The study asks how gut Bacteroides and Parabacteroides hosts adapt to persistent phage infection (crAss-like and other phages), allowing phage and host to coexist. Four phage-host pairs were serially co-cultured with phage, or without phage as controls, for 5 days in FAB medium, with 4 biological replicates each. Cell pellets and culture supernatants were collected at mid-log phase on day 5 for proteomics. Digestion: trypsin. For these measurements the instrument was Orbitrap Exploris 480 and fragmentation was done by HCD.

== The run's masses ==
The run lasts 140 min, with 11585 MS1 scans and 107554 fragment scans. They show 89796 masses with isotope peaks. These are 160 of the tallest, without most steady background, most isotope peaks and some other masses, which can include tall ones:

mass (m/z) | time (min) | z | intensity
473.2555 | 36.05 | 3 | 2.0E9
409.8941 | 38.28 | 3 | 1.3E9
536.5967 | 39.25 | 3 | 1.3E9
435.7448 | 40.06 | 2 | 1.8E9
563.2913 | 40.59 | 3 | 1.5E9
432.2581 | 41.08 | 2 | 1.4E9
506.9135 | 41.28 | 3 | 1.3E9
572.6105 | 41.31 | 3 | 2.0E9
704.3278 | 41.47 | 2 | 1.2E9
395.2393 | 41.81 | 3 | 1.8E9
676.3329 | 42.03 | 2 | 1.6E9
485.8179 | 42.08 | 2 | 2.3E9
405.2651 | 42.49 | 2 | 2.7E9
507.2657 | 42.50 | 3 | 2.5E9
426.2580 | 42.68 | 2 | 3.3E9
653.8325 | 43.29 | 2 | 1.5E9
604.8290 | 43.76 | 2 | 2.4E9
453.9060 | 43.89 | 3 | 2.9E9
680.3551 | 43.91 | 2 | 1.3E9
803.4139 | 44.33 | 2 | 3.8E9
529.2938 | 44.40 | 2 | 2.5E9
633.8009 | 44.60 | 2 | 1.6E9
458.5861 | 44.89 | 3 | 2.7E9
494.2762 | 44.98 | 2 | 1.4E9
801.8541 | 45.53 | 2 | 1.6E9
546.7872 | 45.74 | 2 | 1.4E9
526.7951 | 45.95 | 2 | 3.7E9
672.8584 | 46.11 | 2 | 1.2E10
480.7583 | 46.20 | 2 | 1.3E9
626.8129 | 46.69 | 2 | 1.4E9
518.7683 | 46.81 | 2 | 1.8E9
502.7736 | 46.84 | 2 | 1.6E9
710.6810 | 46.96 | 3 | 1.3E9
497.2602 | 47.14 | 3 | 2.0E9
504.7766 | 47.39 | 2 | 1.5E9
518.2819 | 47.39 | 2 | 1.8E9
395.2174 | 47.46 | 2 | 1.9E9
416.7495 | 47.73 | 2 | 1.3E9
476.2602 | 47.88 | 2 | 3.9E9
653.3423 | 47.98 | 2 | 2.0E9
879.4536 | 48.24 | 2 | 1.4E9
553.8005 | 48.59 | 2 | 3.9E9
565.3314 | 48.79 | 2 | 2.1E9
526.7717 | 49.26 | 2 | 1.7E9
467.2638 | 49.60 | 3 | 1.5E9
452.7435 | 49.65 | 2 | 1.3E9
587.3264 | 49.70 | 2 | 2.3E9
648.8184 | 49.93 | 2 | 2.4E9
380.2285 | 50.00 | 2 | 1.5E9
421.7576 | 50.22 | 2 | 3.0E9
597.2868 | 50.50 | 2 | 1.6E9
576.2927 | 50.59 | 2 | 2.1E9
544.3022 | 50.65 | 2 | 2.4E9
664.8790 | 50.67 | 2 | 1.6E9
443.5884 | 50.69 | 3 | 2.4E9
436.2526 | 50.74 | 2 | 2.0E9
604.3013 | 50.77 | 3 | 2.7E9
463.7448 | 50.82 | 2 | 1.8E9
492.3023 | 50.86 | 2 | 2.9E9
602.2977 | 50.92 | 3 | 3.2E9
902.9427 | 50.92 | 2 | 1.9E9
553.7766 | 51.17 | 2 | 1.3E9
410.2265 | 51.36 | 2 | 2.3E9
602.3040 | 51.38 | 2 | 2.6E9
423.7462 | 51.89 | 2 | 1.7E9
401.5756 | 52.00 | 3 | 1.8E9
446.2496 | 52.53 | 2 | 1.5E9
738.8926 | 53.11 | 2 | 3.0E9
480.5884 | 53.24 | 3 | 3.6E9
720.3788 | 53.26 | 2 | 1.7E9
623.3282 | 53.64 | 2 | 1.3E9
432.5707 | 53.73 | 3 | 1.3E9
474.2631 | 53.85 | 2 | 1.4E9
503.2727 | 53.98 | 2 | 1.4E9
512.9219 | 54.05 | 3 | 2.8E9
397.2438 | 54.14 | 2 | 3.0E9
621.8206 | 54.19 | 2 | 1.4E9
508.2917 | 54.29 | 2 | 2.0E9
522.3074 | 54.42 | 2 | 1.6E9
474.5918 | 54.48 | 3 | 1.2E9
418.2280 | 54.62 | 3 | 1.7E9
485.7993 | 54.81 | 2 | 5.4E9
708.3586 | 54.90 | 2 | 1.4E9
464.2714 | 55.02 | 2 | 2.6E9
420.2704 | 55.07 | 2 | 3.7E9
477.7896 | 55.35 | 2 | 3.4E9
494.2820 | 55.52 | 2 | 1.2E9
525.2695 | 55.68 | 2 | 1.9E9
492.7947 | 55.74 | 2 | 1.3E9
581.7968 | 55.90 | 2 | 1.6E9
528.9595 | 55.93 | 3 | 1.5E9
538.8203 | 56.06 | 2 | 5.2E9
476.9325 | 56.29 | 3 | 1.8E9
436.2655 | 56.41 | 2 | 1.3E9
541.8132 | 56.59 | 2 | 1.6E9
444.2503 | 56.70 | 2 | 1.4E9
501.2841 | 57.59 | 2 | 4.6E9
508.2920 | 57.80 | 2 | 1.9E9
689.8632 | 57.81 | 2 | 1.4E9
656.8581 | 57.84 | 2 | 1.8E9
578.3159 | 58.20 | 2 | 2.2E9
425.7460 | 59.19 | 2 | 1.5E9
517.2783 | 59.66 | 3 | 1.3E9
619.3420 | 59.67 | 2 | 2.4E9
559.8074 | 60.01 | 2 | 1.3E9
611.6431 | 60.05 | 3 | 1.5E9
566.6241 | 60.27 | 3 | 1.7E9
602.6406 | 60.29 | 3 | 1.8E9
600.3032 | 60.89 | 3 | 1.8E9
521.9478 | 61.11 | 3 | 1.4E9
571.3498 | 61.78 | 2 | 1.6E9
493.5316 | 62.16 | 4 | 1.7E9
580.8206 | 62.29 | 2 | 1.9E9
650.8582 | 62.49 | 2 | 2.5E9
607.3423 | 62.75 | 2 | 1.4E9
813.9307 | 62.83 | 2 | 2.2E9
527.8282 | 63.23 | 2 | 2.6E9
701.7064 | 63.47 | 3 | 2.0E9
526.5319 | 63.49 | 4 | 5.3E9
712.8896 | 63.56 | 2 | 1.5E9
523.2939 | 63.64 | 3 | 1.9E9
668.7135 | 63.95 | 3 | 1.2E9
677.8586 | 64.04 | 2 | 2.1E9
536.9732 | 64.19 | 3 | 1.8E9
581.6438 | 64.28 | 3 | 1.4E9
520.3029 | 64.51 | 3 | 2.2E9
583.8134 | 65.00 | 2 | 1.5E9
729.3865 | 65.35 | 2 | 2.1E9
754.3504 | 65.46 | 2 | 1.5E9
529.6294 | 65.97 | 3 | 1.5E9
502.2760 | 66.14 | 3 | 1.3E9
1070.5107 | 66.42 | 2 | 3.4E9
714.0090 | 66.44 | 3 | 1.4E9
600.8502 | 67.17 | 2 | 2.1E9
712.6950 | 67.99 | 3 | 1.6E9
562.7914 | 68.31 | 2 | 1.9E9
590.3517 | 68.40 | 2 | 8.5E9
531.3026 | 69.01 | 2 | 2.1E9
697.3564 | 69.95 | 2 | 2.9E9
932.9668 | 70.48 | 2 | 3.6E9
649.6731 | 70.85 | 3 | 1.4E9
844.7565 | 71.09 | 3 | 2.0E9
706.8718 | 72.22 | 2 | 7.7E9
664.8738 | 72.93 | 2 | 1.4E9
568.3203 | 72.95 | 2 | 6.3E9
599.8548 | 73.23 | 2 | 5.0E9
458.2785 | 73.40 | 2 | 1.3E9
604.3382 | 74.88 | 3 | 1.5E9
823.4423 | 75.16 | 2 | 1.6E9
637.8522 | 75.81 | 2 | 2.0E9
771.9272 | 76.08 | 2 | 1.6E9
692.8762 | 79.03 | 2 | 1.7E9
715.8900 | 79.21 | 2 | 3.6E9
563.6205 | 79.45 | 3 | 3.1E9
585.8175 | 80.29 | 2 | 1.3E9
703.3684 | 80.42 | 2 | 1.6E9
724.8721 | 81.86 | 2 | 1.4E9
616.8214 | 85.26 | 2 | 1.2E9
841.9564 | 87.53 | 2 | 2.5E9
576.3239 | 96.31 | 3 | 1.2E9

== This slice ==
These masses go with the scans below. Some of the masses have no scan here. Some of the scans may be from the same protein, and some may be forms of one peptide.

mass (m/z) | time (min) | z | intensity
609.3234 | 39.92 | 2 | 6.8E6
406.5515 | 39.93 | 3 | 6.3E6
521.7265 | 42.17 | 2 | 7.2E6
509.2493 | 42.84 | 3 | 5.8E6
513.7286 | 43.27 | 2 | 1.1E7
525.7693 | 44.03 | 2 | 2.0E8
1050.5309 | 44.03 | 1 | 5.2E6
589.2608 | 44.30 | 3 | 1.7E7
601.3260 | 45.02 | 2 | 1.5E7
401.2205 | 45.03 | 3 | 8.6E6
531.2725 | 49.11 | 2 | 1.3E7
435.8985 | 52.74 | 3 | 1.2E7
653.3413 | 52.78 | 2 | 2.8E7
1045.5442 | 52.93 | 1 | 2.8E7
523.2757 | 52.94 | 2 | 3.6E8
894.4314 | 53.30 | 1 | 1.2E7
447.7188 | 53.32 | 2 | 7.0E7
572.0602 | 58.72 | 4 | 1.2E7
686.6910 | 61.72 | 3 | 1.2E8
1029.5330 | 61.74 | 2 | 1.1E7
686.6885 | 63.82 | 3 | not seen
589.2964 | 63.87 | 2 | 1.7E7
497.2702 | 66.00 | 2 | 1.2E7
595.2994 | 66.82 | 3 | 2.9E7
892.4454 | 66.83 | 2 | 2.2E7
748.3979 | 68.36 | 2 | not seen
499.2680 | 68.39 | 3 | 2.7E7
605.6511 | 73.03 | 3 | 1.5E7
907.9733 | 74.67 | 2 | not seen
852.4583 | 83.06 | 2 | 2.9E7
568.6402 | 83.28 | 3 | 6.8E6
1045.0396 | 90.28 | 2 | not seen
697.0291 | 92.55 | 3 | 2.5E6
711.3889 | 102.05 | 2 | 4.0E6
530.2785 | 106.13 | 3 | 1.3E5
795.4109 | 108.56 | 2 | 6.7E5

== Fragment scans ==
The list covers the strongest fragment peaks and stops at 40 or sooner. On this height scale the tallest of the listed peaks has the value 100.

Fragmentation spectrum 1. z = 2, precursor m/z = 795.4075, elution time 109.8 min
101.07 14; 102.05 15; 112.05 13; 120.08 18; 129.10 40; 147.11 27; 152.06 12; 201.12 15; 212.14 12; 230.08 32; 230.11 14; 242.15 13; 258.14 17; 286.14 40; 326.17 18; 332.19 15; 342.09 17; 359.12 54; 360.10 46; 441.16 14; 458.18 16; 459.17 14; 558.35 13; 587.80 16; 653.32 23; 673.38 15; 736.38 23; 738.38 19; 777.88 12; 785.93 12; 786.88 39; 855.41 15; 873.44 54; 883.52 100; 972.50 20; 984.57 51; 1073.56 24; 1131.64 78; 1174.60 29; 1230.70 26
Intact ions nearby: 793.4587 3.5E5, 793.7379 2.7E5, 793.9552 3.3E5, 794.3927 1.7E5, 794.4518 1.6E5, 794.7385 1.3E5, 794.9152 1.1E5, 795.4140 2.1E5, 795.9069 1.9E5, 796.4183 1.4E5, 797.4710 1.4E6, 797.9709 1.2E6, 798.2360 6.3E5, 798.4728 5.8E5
Candidate: DN[+0.9840]EVFTPIDLINAK, probability 70% / DNEVFTPIDLINAK as its M+1 isotope, probability 10% / something unlisted, probability 20%
The 1 Da shift has two readings: isotope or deamidation.
Labelled peaks (first sequence):
147.11  y1
332.19  y3
558.35  y5
883.52  y8
984.57  y9
1131.64  y10
1230.70  y11
360.10  b3
459.17  b4
129.10  y1-18
201.12  y2-17
342.09  b3-18
441.16  b4-18
786.88  precursor-17^2
326.17  internal PID
102.05  Imm-E
120.08  Imm-F

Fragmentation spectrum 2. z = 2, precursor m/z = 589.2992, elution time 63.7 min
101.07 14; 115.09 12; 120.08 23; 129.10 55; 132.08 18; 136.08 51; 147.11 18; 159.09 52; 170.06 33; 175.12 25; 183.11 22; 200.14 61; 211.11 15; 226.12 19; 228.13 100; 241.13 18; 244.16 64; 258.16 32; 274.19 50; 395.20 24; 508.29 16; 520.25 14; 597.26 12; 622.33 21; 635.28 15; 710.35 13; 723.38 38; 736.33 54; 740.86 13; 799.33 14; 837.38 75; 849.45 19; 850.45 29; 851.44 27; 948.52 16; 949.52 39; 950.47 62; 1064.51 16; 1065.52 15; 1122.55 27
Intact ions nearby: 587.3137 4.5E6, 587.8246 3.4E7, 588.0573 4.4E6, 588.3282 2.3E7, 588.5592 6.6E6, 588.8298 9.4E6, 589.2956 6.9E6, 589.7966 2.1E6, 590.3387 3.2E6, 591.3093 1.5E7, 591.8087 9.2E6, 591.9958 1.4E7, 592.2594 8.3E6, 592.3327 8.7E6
Candidate: LNLTTDMDVR, probability 99%
Labelled peaks:
175.12  y1
274.19  y2
520.25  y4
635.28  y5
736.33  y6
837.38  y7
1064.51  y9
228.13  b2
211.11  b2-17
200.14  a2

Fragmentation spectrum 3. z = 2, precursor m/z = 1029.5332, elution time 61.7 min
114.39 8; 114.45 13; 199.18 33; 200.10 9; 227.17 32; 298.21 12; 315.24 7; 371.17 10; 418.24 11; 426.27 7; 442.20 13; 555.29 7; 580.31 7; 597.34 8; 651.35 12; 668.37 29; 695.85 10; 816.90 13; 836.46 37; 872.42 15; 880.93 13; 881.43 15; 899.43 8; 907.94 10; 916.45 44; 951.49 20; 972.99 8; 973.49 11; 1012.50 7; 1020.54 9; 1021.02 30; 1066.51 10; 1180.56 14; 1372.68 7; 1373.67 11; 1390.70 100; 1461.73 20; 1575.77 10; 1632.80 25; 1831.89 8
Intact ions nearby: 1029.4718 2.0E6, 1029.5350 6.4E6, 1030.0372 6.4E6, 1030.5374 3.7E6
Candidate: IIAQGNAPLNDDGTFIRDK, probability 99%
Labelled peaks:
418.24  y3
836.46  y7
951.49  y8
1066.51  y9
1180.56  y10
1390.70  y12
695.85  y12^2
1461.73  y13
1575.77  y14
1632.80  y15
816.90  y15^2
880.93  y16^2
1831.89  y17
916.45  y17^2
972.99  y18^2
227.17  b2
298.21  b3
426.27  b4
597.34  b6
668.37  b7
1372.68  y12-18
1373.67  y12-17
872.42  y16-17^2
907.94  y17-17^2
580.31  b6-17
651.35  b7-17
199.18  a2
1021.02  precursor-17^2
200.10  internal AQ
371.17  internal AQGN
881.43  y16^2 isotope
973.49  y18^2 isotope

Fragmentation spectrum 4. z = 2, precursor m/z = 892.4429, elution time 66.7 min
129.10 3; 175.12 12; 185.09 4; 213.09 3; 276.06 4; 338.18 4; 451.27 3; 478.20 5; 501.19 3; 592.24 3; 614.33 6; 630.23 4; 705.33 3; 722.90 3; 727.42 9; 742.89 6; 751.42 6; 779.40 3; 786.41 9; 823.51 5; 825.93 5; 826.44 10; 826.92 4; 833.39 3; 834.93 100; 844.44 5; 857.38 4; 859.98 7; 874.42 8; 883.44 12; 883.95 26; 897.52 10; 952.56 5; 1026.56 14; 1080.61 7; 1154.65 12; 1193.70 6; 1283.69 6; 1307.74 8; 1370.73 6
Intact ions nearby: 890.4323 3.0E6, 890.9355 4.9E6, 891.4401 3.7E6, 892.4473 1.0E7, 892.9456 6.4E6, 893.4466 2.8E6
Candidate: DPSNSEKEAVLYIYR, probability 99%
Labelled peaks:
175.12  y1
338.18  y2
451.27  y3
614.33  y4
727.42  y5
897.52  y7
1026.56  y8
1154.65  y9
1283.69  y10
1370.73  y11
742.89  y12^2
786.41  y13^2
834.93  y14^2
213.09  b2
501.19  b5
825.93  y14-18^2
185.09  a2
883.44  precursor-18^2

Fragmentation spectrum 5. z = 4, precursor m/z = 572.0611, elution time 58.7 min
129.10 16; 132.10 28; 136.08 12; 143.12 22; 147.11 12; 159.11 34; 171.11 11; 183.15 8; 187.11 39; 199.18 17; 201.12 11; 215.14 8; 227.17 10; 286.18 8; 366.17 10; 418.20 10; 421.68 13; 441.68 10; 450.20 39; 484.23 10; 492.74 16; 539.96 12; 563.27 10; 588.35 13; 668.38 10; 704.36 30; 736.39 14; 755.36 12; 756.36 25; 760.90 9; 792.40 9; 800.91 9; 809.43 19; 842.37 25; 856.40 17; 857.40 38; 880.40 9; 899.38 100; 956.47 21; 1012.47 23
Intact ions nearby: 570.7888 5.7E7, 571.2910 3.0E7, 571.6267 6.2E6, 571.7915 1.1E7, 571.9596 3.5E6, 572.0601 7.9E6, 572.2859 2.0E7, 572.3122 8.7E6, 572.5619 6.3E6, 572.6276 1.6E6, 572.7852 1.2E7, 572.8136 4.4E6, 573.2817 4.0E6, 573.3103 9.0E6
Against scan 3, the neutral mass is about 227.16 Da heavier. Shared peaks include that scan's b2 and b7. Shifted by that mass, divided by the ion's charge: that scan's y12^2 to 809.43 (y14^2 here).
Candidate: IIAQGNAPLNDDGTFIRDKVK, probability 90%
Labelled peaks:
147.11  y1
704.36  y12^2
760.90  y13^2
809.43  y14^2
539.96  y14^3
227.17  b2
668.38  b7
956.47  b18^2
129.10  y1-18
800.91  y14-17^2
199.18  a2

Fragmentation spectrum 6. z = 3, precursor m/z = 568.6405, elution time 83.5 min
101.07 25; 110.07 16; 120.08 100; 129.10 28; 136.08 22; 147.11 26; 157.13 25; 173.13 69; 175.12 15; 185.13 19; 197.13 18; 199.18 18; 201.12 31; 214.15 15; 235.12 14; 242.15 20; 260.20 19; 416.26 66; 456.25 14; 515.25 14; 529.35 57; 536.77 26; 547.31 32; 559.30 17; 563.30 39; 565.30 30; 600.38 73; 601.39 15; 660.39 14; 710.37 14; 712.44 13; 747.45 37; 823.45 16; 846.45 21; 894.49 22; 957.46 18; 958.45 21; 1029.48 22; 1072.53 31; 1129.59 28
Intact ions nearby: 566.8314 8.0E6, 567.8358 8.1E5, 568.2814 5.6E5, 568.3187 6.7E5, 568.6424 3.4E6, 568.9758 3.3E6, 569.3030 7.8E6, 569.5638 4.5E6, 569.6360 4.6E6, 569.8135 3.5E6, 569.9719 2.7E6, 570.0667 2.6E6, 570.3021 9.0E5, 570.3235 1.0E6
Candidate: TVGEQLSNQFAIGLAR, probability 90%
Labelled peaks:
175.12  y1
416.26  y4
529.35  y5
600.38  y6
747.45  y7
201.12  b2
515.25  b5
957.46  b9
173.13  a2
157.13  internal AI-28
185.13  internal AI
101.07  Imm-Q
120.08  Imm-F
Likely interfering peptide: QLTPHPWDALSAELK (3+), giving y1 147.11, b2 242.15, y2 260.20, y5 547.31, y6 660.39, y8 846.45, y10 1129.59

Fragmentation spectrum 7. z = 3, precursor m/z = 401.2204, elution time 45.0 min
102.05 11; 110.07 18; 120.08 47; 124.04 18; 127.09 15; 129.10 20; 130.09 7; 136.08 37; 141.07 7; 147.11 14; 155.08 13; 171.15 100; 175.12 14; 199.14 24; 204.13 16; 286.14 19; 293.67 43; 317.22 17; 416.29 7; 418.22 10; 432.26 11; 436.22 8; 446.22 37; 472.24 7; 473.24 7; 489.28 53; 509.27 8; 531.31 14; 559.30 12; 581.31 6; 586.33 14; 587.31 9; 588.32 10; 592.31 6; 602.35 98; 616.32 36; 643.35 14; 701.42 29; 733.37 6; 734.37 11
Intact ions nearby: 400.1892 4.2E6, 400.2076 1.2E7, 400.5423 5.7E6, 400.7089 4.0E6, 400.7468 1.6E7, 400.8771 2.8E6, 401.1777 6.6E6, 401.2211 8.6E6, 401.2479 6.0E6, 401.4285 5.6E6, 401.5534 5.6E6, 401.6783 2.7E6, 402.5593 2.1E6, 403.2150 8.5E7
Candidate: RMSALGPGGLSR, probability 99%
Labelled peaks:
175.12  y1
432.26  y4
489.28  y5
586.33  y6
293.67  y6^2
643.35  y7
446.22  b4
559.30  b5
616.32  b6
418.22  a4
531.31  a5

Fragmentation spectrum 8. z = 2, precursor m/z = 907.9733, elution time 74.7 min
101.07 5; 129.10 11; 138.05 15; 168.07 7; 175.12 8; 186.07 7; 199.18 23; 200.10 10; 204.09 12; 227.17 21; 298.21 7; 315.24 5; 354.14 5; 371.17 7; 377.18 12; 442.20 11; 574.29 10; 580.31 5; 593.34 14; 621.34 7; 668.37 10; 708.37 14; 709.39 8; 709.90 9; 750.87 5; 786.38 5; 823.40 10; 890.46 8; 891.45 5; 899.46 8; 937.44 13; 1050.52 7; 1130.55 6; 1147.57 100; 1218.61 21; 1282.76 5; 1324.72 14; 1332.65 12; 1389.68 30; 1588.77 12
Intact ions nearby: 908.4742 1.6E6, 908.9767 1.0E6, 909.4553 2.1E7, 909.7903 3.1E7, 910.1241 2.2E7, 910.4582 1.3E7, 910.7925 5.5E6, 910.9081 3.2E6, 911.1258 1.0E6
Compared with scan 3, the neutral mass is about 243.12 Da lighter. The peaks in common include scan 3's b2, b3 and b7. Shifted by that mass: scan 3's y3 to 175.12 (y1 here), y7 to 593.34 (y5 here), y8 to 708.37 (y6 here), y9 to 823.40 (y7 here), y10 to 937.44 (y8 here).
Candidate: IIAQGNAPLNDDGTFIR, probability 99%
Labelled peaks:
175.12  y1
593.34  y5
708.37  y6
823.40  y7
937.44  y8
1050.52  y9
1147.57  y10
574.29  y10^2
1218.61  y11
1332.65  y12
1389.68  y13
1588.77  y15
227.17  b2
298.21  b3
668.37  b7
1130.55  y10-17
786.38  y15-17^2
580.31  b6-17
199.18  a2
899.46  precursor-17^2
200.10  internal AQ
371.17  internal AQGN
101.07  Imm-Q

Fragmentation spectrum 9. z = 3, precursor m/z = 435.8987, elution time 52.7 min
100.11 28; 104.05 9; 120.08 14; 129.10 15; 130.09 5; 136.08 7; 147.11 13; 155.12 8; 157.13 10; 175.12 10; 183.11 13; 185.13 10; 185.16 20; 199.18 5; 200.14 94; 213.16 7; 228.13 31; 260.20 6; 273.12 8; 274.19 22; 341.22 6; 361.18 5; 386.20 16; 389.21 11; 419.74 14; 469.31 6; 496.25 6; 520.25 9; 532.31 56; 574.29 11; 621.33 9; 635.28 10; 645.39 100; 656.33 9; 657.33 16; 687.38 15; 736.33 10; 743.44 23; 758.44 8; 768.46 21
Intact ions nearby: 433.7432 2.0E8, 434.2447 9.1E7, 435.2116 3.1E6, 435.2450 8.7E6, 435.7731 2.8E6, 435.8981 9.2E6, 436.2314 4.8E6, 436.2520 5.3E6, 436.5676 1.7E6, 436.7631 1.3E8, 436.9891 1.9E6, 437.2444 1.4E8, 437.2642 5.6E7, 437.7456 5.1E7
Compared with scan 2, this peptide measures about 128.09 Da heavier. Recurring here: scan 2's y1, y2, y4, y5 and y6.
Candidate: KLNLTTDMDVR, probability 90%
Labelled peaks:
175.12  y1
274.19  y2
389.21  y3
520.25  y4
635.28  y5
736.33  y6
469.31  b4
104.05  Imm-M

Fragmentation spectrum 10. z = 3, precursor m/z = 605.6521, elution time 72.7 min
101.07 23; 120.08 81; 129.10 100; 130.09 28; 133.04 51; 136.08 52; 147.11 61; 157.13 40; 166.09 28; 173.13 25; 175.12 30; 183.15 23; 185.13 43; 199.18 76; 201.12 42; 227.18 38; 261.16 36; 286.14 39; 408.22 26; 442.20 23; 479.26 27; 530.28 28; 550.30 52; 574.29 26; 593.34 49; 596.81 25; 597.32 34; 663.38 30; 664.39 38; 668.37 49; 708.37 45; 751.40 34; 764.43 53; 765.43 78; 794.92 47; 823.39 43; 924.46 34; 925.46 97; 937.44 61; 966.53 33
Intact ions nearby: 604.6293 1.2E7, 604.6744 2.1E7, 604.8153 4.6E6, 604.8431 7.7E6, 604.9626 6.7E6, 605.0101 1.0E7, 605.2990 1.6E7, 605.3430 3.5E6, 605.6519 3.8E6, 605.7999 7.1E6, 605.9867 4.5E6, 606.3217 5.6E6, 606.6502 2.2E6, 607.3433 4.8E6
The same neutral mass as scan 8, in a different charge state, but 2 min earlier. Recurring here: that scan's b2, b7, y1, y5, y6, y7, y8 and y10^2.
Candidate: IIAQGNAPLNDDGTFIR, probability 99%
Labelled peaks:
175.12  y1
593.34  y5
708.37  y6
823.39  y7
937.44  y8
574.29  y10^2
227.18  b2
668.37  b7
765.43  b8
199.18  a2
101.07  Imm-Q
120.08  Imm-F
Likely interfering peptide: NGLC[+57.0215]TIAAFNK (2+), giving y1 147.11, y2 261.16, y3 408.22, y4 479.26, y5 550.30, y6 663.38, y7 764.43, y8 924.46

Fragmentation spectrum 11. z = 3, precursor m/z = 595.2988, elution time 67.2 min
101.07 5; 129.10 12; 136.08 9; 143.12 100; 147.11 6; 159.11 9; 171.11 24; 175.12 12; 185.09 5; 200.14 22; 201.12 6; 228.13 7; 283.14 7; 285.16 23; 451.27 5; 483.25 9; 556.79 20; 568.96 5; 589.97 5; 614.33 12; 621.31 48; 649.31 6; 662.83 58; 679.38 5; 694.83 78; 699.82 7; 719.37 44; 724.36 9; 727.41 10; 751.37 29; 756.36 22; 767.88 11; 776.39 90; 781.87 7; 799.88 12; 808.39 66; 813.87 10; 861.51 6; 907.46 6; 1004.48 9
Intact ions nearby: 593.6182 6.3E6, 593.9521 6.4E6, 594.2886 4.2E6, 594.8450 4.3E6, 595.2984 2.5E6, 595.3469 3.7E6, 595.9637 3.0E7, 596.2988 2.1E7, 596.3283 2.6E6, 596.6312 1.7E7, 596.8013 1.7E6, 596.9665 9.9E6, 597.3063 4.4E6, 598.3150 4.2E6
Same neutral mass as scan 4, in a different charge state and at about the same time. The peaks in common include that scan's y1, y3, y4 and y5.
Candidate: DPSNSEKEAVLYIYR, probability 90%
Labelled peaks:
175.12  y1
451.27  y3
614.33  y4
727.41  y5
185.09  a2
136.08  Imm-Y

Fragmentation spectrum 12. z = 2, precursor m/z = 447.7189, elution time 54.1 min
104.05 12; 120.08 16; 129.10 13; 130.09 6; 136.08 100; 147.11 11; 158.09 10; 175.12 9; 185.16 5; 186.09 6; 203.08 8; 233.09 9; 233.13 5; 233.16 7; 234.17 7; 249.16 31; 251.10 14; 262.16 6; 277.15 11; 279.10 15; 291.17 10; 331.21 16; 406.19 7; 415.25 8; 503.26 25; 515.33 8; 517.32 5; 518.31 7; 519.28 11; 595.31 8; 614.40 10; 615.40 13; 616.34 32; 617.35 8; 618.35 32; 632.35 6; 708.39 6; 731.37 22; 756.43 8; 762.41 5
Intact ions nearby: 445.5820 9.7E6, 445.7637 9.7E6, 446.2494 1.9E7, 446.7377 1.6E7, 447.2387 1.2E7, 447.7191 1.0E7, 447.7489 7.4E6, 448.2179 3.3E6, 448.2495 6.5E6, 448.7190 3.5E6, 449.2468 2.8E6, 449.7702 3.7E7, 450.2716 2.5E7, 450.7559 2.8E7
Candidate: YDLGDVGR, probability 99%
Labelled peaks:
175.12  y1
331.21  y3
503.26  y5
616.34  y6
731.37  y7
279.10  b2
158.09  y1-17
251.10  a2
136.08  Imm-Y

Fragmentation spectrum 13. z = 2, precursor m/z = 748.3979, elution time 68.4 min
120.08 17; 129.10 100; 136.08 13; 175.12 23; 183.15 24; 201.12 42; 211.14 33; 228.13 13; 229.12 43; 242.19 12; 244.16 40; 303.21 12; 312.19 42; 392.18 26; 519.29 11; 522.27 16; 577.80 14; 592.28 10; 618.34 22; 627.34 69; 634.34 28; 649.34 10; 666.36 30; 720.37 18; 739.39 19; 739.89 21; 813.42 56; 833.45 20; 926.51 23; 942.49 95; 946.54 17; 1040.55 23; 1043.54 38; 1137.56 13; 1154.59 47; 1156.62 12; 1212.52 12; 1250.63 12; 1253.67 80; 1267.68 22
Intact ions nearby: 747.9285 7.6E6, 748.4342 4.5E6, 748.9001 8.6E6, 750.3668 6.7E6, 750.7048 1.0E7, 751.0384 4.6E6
Candidate: EVINNLFFSEKR, probability 99%
Labelled peaks:
175.12  y1
303.21  y2
519.29  y4
666.36  y5
813.42  y6
926.51  y7
1040.55  y8
1154.59  y9
577.80  y9^2
1267.68  y10
634.34  y10^2
229.12  b2
649.34  y5-17
1137.56  y9-17
201.12  a2
739.39  precursor-18^2
739.89  precursor-17^2
522.27  internal NLFF
120.08  Imm-F
Likely interfering peptide: KIPLTPEEVEALR (2+), giving b2 242.19, y8 942.49, y9 1043.54, y10 1156.62, y11 1253.67

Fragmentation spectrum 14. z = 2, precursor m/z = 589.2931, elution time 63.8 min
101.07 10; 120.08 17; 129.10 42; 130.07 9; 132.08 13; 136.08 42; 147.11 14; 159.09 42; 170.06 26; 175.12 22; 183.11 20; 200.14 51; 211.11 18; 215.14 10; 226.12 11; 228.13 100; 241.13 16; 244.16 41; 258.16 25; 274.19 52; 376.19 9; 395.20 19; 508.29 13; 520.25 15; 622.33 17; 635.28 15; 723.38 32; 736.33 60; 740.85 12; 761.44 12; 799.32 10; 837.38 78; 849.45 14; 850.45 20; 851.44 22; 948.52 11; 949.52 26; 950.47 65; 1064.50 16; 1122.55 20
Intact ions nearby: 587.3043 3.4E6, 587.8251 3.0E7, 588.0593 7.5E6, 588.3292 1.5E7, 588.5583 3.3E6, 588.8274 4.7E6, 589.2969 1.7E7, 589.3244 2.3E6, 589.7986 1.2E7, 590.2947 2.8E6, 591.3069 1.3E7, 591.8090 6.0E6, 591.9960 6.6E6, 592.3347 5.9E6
The same precursor as scan 2 and at about the same time. Recurring here: that scan's b2, y1, y2, y4, y5, y6, y7 and y9.
Candidate: LNLTTDMDVR, probability 90%
Labelled peaks:
175.12  y1
274.19  y2
520.25  y4
635.28  y5
736.33  y6
837.38  y7
950.47  y8
1064.50  y9
228.13  b2
211.11  b2-17
200.14  a2
215.14  internal LT

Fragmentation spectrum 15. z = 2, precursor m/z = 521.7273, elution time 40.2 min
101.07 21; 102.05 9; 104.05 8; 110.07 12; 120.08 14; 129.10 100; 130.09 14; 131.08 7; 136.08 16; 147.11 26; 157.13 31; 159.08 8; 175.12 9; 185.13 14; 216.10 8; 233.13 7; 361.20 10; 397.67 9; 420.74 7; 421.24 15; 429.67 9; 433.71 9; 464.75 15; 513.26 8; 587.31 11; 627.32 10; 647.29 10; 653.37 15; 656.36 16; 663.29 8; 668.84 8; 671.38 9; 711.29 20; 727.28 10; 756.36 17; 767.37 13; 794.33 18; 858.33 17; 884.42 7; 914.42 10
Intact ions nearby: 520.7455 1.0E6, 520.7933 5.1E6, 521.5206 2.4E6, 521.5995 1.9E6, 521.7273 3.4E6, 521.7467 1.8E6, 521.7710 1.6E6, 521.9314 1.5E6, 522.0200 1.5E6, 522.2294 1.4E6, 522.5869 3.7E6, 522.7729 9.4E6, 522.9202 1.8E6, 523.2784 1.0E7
Candidate: ALM[+15.9949]GSNM[+15.9949]MR, probability 40% / ALM[+15.9949]GSNMM[+15.9949]R, probability 35% / ALMGSNM[+15.9949]M[+15.9949]R, probability 15%
These differ only in where the modification sits.
Labelled peaks (first sequence):
175.12  y1
711.29  y6
858.33  y7
429.67  y7^2
185.13  b2
647.29  y6-64
794.33  y7-64
397.67  y7-64^2
157.13  a2
104.05  Imm-M

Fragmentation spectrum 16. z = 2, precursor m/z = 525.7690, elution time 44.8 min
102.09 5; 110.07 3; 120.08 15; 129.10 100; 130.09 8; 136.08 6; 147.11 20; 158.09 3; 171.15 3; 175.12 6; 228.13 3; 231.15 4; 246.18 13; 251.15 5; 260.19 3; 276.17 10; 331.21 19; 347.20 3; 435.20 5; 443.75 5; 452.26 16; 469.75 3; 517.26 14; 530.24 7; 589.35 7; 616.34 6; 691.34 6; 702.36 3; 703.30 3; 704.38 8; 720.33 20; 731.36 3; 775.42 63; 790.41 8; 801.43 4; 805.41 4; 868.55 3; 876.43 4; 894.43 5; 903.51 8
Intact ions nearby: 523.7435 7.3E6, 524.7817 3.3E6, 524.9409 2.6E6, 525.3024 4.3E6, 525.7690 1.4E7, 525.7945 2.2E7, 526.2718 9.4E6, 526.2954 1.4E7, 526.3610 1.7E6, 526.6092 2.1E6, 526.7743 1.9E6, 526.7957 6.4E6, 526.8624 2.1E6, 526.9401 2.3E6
Compared with scan 12, this peptide measures about 156.10 Da heavier. Shared peaks include scan 12's y1, y3, y6 and y7. Moved by the same mass: scan 12's b2 to 435.20 (b3 here).
Candidate: RYDLGDVGR, probability 99%
Labelled peaks:
175.12  y1
331.21  y3
616.34  y6
731.36  y7
894.43  y8
435.20  b3
720.33  b6
158.09  y1-17
703.30  b6-17
517.26  precursor-17^2
136.08  Imm-Y
Likely interfering peptide: FKADTLEVK (2+), giving y1 147.11, y2 246.18, b2 276.17, b3 347.20, y5 589.35, y6 704.38, y7 775.42, b7 805.41, y8 903.51

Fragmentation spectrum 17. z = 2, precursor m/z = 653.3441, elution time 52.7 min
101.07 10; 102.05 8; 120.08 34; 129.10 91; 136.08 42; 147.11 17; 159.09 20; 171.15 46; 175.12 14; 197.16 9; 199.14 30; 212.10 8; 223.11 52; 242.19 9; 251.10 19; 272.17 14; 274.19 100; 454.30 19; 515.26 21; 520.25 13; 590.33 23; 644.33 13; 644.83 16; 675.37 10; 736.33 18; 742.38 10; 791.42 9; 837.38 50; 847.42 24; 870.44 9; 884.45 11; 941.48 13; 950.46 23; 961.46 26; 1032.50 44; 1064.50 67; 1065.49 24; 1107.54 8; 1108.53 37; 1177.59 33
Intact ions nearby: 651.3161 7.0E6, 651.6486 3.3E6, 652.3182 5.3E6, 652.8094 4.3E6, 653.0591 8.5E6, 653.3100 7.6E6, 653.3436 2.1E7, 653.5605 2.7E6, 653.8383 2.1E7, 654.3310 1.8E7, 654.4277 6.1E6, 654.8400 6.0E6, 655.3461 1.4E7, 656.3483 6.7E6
Same neutral mass as scan 9, in a different charge state and at about the same time. Shared peaks include that scan's y1, y2, y4 and y6.
Candidate: KLNLTTDMDVR, probability 99%
Labelled peaks:
175.12  y1
274.19  y2
520.25  y4
736.33  y6
837.38  y7
950.46  y8
1064.50  y9
1177.59  y10
242.19  b2
1032.50  b9
644.33  precursor-18^2
644.83  precursor-17^2
Likely interfering peptide: YSIAQNIPENR (2+), giving b2 251.10, y4 515.26, y6 742.38, y7 870.44, y8 941.48

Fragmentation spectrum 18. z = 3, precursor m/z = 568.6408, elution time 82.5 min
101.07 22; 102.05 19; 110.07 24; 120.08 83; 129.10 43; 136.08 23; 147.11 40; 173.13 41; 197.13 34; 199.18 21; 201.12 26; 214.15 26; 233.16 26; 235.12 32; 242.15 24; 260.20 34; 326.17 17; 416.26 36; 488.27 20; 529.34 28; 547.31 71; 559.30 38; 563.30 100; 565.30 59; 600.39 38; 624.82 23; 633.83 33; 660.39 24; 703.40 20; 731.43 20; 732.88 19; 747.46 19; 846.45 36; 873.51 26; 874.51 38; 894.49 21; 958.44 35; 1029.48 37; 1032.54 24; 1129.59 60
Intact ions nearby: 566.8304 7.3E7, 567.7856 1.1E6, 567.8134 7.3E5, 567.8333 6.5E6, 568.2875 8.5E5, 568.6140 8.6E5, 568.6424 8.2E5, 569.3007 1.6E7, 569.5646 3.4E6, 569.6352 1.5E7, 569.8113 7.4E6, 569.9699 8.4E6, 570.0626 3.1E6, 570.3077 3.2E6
The same precursor as scan 6. The peaks in common include that scan's b2, y4, y5 and y6.
Candidate: TVGEQLSNQFAIGLAR, probability 90%
Labelled peaks:
416.26  y4
529.34  y5
600.39  y6
201.12  b2
173.13  a2
101.07  Imm-Q
102.05  Imm-E
120.08  Imm-F
Likely interfering peptide: QLTPHPWDALSAELK (3+), giving y1 147.11, b2 242.15, y2 260.20, y5 547.31, y6 660.39, y7 731.43, y8 846.45, y9 1032.54, y10 1129.59

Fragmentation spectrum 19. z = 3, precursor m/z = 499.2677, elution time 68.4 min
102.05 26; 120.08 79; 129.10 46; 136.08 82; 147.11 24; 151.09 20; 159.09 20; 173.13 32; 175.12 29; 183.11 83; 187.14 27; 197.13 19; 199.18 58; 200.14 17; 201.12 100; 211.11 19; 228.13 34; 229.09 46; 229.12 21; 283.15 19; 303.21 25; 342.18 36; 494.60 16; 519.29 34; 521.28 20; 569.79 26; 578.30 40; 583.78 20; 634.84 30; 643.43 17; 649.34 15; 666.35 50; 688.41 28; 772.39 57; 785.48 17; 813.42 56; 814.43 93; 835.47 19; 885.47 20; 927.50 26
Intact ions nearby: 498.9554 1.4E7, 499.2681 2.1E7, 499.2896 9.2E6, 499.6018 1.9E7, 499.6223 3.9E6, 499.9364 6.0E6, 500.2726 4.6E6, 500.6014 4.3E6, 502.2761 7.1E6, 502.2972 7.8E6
Same neutral mass as scan 13, at another charge and at about the same time. Shared peaks include scan 13's b2, y1, y2, y4, y5 and y6.
Candidate: EVINNLFFSEKR, probability 99%
Labelled peaks:
175.12  y1
303.21  y2
519.29  y4
666.35  y5
813.42  y6
229.12  b2
211.11  b2-18
102.05  a1
201.12  a2
342.18  internal INN
120.08  Imm-F

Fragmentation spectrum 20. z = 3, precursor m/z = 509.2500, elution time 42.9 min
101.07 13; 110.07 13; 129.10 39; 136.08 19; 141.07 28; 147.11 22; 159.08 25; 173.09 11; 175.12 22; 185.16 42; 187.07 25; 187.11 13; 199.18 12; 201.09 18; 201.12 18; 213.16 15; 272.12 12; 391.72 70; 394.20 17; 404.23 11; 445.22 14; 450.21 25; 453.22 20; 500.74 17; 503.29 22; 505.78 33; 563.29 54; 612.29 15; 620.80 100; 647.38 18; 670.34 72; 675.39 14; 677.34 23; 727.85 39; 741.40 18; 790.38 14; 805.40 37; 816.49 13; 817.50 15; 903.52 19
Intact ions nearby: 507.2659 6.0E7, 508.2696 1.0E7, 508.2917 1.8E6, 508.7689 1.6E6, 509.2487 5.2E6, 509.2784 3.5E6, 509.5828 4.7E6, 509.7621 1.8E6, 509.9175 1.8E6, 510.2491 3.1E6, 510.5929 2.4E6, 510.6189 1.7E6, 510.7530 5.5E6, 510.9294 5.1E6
Candidate: ADVDDIDHLSNRR, probability 99%
Labelled peaks:
175.12  y1
391.72  y6^2
505.78  y8^2
563.29  y9^2
620.80  y10^2
670.34  y11^2
727.85  y12^2
187.07  b2
612.29  y10-17^2
159.08  a2
201.12  internal LS
110.07  Imm-H

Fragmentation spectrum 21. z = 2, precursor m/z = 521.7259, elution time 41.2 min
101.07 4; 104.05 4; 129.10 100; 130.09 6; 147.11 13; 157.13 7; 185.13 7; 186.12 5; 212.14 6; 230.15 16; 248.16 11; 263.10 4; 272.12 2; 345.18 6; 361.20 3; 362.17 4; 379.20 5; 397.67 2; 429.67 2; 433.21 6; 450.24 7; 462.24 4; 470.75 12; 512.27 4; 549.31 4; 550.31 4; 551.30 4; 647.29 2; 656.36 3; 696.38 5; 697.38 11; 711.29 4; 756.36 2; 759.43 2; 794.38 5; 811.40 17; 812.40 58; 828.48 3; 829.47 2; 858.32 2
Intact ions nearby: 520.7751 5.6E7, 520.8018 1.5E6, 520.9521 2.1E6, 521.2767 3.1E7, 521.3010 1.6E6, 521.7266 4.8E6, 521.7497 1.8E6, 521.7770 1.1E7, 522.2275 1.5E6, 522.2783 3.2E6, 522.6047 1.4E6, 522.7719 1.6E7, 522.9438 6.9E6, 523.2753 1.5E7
Candidate: ALM[+15.9949]GSNM[+15.9949]MR, probability 50% / ALM[+15.9949]GSNMM[+15.9949]R, probability 35% / something unlisted, probability 15%
These differ only in where the modification sits.
Labelled peaks (first sequence):
711.29  y6
858.32  y7
429.67  y7^2
185.13  b2
647.29  y6-64
397.67  y7-64^2
157.13  a2
104.05  Imm-M
Likely interfering peptide: TKDFVAMTK (2+), giving y1 147.11, b2 230.15, y2 248.16, b3 345.18, y3 379.20, y4 450.24, y5 549.31, y6 696.38, y7 811.40

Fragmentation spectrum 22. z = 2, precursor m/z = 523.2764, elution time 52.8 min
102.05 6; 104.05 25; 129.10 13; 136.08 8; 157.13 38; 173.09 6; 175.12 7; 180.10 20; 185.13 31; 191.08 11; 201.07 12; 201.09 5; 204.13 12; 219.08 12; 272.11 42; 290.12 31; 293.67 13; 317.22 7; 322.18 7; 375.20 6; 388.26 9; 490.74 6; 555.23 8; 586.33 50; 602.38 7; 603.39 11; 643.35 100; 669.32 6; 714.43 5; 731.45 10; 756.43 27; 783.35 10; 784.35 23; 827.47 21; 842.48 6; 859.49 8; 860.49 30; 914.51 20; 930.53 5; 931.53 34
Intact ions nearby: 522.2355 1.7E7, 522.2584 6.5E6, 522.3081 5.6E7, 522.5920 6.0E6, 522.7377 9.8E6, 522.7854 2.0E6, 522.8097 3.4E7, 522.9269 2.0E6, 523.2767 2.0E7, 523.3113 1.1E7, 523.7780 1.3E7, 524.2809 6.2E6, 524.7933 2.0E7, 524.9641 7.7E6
Relative to scan 7, the neutral mass is about 156.10 Da lighter. Recurring here: that scan's y1, y6, y6^2 and y7. Shifted by that mass: scan 7's b4 to 290.12 (b3 here).
Candidate: MSALGPGGLSR, probability 99%
Labelled peaks:
175.12  y1
586.33  y6
293.67  y6^2
643.35  y7
322.18  y7^2
756.43  y8
827.47  y9
914.51  y10
219.08  b2
290.12  b3
201.07  b2-18
272.11  b3-18
191.08  a2
104.05  Imm-M
Likely interfering peptide: IAEQTLALGK (2+), giving b2 185.13, y2 204.13, y3 317.22, y4 388.26, y6 602.38, y8 859.49

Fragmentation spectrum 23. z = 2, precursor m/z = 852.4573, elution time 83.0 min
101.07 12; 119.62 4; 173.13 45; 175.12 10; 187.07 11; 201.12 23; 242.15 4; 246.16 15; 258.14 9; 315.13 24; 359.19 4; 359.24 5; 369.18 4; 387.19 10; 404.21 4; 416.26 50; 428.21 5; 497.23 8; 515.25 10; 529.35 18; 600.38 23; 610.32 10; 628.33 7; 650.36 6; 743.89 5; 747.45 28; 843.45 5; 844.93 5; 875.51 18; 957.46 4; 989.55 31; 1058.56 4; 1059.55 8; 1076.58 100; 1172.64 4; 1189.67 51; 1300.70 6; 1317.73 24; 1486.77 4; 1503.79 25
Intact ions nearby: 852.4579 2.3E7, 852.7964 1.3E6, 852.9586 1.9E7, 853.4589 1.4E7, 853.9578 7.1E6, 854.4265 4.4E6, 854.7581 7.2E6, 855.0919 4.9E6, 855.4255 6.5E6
The same neutral mass as scan 6, in a different charge state. The peaks in common include that scan's b2, b5, b9, y1, y4, y5, y6 and y7.
Candidate: TVGEQLSNQFAIGLAR, probability 99%
Labelled peaks:
175.12  y1
246.16  y2
359.24  y3
416.26  y4
529.35  y5
600.38  y6
747.45  y7
875.51  y8
989.55  y9
1076.58  y10
1189.67  y11
1317.73  y12
1503.79  y14
201.12  b2
258.14  b3
387.19  b4
515.25  b5
628.33  b6
957.46  b9
1059.55  y10-17
1172.64  y11-17
1300.70  y12-17
650.36  y12-18^2
1486.77  y14-17
743.89  y14-17^2
369.18  b4-18
497.23  b5-18
610.32  b6-18
173.13  a2
359.19  a4
843.45  precursor-18^2
187.07  internal GE
242.15  internal QL
315.13  internal GEQ
428.21  internal GEQL
101.07  Imm-Q

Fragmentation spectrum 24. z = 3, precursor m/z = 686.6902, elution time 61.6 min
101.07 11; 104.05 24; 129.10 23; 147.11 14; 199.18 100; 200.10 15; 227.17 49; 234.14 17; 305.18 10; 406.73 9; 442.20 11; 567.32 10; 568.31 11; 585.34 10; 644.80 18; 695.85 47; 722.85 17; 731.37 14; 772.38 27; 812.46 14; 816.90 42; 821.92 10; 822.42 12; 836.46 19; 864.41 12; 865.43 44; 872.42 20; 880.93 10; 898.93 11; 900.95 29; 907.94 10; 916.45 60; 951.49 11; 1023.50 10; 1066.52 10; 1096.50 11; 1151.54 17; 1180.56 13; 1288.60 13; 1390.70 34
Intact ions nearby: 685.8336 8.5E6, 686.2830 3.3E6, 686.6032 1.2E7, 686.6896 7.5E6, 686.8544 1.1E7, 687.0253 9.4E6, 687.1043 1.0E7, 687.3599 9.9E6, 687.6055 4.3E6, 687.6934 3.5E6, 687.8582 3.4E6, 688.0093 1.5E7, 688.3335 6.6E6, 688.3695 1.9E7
The same neutral mass as scan 3, in a different charge state and at about the same time. Shared peaks include scan 3's y8, y9, y10, y12, y12^2, y15^2, y16^2 and y17^2.
Candidate: IIAQGNAPLNDDGTFIRDK, probability 99%
Labelled peaks:
147.11  y1
836.46  y7
951.49  y8
1066.52  y9
1180.56  y10
1390.70  y12
695.85  y12^2
731.37  y13^2
816.90  y15^2
880.93  y16^2
916.45  y17^2
227.17  b2
129.10  y1-18
722.85  y13-17^2
872.42  y16-17^2
907.94  y17-17^2
199.18  a2
200.10  internal AQ
101.07  Imm-Q
Likely interfering peptide: QKAGSIINMASVVGVHGNAGQANYAASK (4+), giving y2 234.14, y3 305.18, b6 585.34, b8 812.46, y12 1151.54, y13 1288.60

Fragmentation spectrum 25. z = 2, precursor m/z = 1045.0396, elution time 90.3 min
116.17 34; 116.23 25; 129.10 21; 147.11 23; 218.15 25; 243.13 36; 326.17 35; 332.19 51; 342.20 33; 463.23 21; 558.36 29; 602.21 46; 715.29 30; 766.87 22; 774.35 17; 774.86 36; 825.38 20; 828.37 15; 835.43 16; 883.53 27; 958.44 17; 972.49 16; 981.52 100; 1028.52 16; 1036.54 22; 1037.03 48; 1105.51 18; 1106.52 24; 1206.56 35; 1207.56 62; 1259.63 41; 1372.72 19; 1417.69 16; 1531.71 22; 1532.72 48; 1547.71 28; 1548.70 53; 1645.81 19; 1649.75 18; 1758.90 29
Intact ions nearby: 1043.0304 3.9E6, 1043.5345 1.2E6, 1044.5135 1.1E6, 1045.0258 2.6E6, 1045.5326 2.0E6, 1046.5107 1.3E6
Candidate: MNVRDNEVFTPIDLINAK, probability 90%
Labelled peaks:
147.11  y1
218.15  y2
332.19  y3
558.36  y5
883.53  y8
958.44  b8
1105.51  b9
1206.56  b10
1531.71  b13
129.10  y1-18
326.17  internal PID
342.20  internal IDL
1106.52  b9 isotope

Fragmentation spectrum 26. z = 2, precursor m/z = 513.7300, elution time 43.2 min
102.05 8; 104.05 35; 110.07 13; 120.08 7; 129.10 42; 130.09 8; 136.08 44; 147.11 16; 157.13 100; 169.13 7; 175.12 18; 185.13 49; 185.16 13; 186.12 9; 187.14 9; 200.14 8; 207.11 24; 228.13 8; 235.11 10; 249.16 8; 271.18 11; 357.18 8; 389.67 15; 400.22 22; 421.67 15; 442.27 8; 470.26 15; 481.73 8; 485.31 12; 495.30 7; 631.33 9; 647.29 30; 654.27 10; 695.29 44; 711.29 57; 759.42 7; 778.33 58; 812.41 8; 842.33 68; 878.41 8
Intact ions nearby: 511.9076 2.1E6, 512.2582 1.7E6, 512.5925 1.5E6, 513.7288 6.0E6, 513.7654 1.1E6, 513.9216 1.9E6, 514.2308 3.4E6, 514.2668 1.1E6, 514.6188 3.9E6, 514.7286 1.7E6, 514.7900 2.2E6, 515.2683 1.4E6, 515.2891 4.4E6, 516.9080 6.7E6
Candidate: ALMGSNM[+15.9949]MR, probability 50% / ALMGSNMM[+15.9949]R, probability 45%
These differ only in where the modification sits.
Labelled peaks (first sequence):
175.12  y1
654.27  y5
711.29  y6
842.33  y7
421.67  y7^2
185.13  b2
647.29  y6-64
778.33  y7-64
389.67  y7-64^2
157.13  a2
481.73  precursor-64^2
104.05  Imm-M

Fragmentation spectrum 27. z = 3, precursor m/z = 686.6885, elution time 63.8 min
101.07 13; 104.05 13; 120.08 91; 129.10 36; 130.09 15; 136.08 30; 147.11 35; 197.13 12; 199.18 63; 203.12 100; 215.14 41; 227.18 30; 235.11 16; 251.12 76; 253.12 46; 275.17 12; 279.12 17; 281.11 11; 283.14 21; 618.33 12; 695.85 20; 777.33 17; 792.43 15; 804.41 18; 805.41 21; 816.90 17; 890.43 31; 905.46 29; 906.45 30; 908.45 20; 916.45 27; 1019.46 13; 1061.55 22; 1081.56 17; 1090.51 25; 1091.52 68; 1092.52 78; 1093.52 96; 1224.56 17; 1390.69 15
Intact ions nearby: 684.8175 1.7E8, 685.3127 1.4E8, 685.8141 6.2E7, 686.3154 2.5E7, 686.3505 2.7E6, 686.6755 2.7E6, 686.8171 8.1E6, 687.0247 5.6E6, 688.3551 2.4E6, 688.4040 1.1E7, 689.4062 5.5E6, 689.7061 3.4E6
Same precursor as scan 24, but 2 min later. The peaks in common include scan 24's b2, y1, y12, y12^2, y15^2 and y17^2.
Candidate: IIAQGNAPLNDDGTFIRDK, probability 60% / something unlisted, probability 40%
Labelled peaks:
147.11  y1
1390.69  y12
695.85  y12^2
816.90  y15^2
916.45  y17^2
227.18  b2
129.10  y1-18
130.09  y1-17
199.18  a2
101.07  Imm-Q
120.08  Imm-F

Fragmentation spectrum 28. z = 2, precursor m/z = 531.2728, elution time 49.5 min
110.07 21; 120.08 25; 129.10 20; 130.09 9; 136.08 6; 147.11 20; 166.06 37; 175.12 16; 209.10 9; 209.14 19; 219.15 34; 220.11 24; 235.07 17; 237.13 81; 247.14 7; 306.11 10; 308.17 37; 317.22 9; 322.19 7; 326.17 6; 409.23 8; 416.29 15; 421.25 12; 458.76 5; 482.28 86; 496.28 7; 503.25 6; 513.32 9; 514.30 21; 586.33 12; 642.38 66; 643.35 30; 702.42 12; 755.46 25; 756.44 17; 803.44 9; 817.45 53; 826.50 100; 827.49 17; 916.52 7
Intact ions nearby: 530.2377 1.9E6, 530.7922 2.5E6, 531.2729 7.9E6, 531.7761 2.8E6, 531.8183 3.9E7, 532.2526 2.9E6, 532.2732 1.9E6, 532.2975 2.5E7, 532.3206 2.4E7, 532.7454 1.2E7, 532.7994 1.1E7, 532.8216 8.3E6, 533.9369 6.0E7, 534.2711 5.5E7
Relative to scan 22, the neutral mass is about 15.99 Da heavier. Recurring here: scan 22's y1, y6, y7, y7^2 and y8. Moved by the same mass: that scan's b2 to 235.07, b3 to 306.11.
Candidate: M[+15.9949]SALGPGGLSR, probability 90%
Labelled peaks:
175.12  y1
586.33  y6
643.35  y7
322.19  y7^2
756.44  y8
235.07  b2
306.11  b3
Likely interfering peptide: VHAIPEVGIK (2+), giving y1 147.11, b2 237.13, b3 308.17, y3 317.22, y4 416.29, b4 421.25, y6 642.38, y7 755.46, b8 803.44, y8 826.50, b9 916.52

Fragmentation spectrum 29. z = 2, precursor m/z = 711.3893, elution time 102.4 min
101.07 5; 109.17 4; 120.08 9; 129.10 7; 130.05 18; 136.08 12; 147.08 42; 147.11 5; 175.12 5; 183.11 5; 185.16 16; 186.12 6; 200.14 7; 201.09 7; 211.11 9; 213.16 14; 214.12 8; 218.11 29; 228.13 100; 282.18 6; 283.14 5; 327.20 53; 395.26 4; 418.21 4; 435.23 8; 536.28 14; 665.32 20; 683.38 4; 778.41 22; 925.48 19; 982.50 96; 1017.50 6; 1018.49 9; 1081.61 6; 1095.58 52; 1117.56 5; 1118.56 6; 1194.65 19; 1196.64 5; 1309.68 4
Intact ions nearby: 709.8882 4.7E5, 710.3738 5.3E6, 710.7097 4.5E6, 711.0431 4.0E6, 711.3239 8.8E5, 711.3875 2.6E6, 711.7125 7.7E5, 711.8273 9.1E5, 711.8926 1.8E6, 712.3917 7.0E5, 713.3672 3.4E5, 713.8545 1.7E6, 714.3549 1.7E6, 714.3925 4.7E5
Candidate: INVLGFIETPYR, probability 99%
Labelled peaks:
175.12  y1
435.23  y3
536.28  y4
665.32  y5
778.41  y6
925.48  y7
982.50  y8
1095.58  y9
1194.65  y10
228.13  b2
327.20  b3
418.21  y3-17
211.11  b2-17
200.14  a2
185.16  internal VL-28
186.12  internal NV-28
213.16  internal VL
214.12  internal NV
120.08  Imm-F
136.08  Imm-Y

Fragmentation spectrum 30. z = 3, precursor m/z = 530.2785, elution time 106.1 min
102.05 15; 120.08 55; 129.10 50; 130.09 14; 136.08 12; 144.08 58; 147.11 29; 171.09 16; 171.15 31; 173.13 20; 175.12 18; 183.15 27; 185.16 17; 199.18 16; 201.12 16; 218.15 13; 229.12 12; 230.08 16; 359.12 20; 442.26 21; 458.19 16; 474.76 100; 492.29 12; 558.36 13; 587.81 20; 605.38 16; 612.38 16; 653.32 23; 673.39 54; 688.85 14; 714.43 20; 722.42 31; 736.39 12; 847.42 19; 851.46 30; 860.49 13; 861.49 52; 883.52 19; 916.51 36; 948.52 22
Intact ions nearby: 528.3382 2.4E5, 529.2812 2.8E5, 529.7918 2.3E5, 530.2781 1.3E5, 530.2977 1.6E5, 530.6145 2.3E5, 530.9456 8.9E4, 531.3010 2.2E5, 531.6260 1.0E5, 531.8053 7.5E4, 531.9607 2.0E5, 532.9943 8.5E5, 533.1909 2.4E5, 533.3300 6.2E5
Compared with scan 25, the neutral mass is about 500.25 Da lighter. The peaks in common include that scan's y1, y2, y5 and y8. Shifted by that mass: scan 25's b8 to 458.19 (b4 here).
Candidate: DNEVFTPIDLINAK, probability 99%
Labelled peaks:
147.11  y1
218.15  y2
558.36  y5
673.39  y6
883.52  y8
442.26  y8^2
230.08  b2
359.12  b3
458.19  b4
129.10  y1-18
130.09  y1-17
201.12  y2-17
102.05  Imm-E
120.08  Imm-F

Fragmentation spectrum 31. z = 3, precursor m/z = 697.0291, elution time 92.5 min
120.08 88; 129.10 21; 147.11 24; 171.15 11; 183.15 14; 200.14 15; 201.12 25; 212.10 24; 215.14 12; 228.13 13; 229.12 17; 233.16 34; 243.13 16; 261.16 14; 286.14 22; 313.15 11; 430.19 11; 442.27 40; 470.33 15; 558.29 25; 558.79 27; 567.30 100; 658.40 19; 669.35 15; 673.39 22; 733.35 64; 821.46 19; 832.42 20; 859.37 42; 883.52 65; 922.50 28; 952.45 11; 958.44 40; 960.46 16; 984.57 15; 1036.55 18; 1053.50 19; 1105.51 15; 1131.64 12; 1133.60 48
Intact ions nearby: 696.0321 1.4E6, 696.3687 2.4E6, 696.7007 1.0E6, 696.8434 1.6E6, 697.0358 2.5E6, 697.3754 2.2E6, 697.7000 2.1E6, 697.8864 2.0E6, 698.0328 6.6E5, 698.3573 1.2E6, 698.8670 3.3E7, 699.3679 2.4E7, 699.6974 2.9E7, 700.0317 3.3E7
The same neutral mass as scan 25, at another charge, but 2 min later. Recurring here: that scan's b8, b9, y1 and y8.
Candidate: MNVRDNEVFTPIDLINAK, probability 90%
Labelled peaks:
147.11  y1
673.39  y6
883.52  y8
442.27  y8^2
984.57  y9
1131.64  y10
922.50  y16^2
859.37  b7
430.19  b7^2
958.44  b8
1105.51  b9
129.10  y1-18
200.14  y2-18
201.12  y2-17
120.08  Imm-F
Likely interfering peptide: LFPNTYGMPLIK (2+), giving b2 261.16, y4 470.33, y6 658.40, y7 821.46, y9 1036.55, y10 1133.60

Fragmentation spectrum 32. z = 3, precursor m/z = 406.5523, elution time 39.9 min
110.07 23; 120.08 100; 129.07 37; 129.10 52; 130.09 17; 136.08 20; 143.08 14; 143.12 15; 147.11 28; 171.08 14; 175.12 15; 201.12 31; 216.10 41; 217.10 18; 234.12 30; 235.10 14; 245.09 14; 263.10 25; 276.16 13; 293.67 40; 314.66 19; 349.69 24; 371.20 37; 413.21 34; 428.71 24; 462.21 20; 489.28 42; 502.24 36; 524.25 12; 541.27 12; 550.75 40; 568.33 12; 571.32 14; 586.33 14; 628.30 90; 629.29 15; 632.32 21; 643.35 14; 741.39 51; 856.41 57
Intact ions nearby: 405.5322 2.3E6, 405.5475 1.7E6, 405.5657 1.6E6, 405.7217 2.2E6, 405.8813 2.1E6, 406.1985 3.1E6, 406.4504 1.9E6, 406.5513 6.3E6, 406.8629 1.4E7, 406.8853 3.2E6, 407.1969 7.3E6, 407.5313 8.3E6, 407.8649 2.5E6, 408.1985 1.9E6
Against scan 7, this peptide measures about 16.00 Da heavier. Recurring here: scan 7's y1, y5, y6, y6^2 and y7. Shifted by that mass: that scan's b4 to 462.21, b6 to 632.32.
Candidate: RM[+15.9949]SALGPGGLSR, probability 90%
Labelled peaks:
175.12  y1
489.28  y5
586.33  y6
293.67  y6^2
643.35  y7
462.21  b4
632.32  b6
568.33  y6-18
Likely interfering peptide: TNFDLSQHEK (3+), giving y1 147.11, b2 216.10, y2 276.16, y3 413.21, y4 541.27, y5 628.30, y6 741.39, y7 856.41

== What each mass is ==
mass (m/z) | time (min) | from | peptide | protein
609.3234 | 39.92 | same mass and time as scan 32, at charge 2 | RM[+15.9949]SALGPGGLSR | rpoB
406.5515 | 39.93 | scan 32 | RM[+15.9949]SALGPGGLSR | rpoB
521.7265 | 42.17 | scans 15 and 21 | ALM[+15.9949]GSNM[+15.9949]MR (site uncertain) | rpoB
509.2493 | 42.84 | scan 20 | ADVDDIDHLSNRR | rpoB
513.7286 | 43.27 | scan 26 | ALMGSNM[+15.9949]MR (site uncertain) | rpoB
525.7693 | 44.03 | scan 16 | RYDLGDVGR | rpoB
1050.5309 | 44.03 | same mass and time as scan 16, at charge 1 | RYDLGDVGR | rpoB
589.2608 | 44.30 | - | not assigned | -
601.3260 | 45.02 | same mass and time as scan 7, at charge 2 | RMSALGPGGLSR | rpoB
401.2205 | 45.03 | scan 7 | RMSALGPGGLSR | rpoB
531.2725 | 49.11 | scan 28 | M[+15.9949]SALGPGGLSR | rpoB
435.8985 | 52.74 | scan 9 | KLNLTTDMDVR | rpoB
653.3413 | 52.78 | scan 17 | KLNLTTDMDVR | rpoB
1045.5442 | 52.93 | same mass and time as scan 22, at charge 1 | MSALGPGGLSR | rpoB
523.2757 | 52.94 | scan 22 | MSALGPGGLSR | rpoB
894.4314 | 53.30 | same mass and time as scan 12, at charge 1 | YDLGDVGR | rpoB
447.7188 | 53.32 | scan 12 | YDLGDVGR | rpoB
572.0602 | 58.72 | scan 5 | IIAQGNAPLNDDGTFIRDKVK | rpoB
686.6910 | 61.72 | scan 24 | IIAQGNAPLNDDGTFIRDK | rpoB
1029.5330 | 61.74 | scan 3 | IIAQGNAPLNDDGTFIRDK | rpoB
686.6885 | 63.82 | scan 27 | IIAQGNAPLNDDGTFIRDK (uncertain) | rpoB, if the peptide is right
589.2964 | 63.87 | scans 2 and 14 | LNLTTDMDVR | rpoB
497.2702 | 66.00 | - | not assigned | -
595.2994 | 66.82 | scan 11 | DPSNSEKEAVLYIYR | rpoB
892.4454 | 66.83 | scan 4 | DPSNSEKEAVLYIYR | rpoB
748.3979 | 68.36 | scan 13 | EVINNLFFSEKR | rpoB
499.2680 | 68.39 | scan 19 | EVINNLFFSEKR | rpoB
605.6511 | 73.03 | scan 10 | IIAQGNAPLNDDGTFIR | rpoB
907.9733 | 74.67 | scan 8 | IIAQGNAPLNDDGTFIR | rpoB
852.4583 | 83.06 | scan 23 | TVGEQLSNQFAIGLAR | rpoB
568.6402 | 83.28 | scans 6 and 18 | TVGEQLSNQFAIGLAR | rpoB
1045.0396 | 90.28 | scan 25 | MNVRDNEVFTPIDLINAK | rpoB
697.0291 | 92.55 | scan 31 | MNVRDNEVFTPIDLINAK | rpoB
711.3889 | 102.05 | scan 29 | INVLGFIETPYR | rpoB
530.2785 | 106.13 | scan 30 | DNEVFTPIDLINAK | rpoB
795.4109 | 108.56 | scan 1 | DN[+0.9840]EVFTPIDLINAK (uncertain) | rpoB, if the peptide is right

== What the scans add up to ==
- Scans 2, 3, 4, 5, 6, 7, 8, 9, 10, 11, 12, 13, 14, 15, 16, 17, 18, 19, 20, 21, 22, 23, 24, 25, 26, 28, 29, 30, 31 and 32: 17 peptides of DNA-directed RNA polymerase subunit beta (rpoB, A0A4Q5HJ40, Bacteroides intestinalis). These scans cover residues 315-329, 344-363, 369-379, 401-413, 416-431, 440-457, 490-501, 542-553, 579-599 and 643-651 of its 1270 residues. Scans 1 and 27 may belong here too.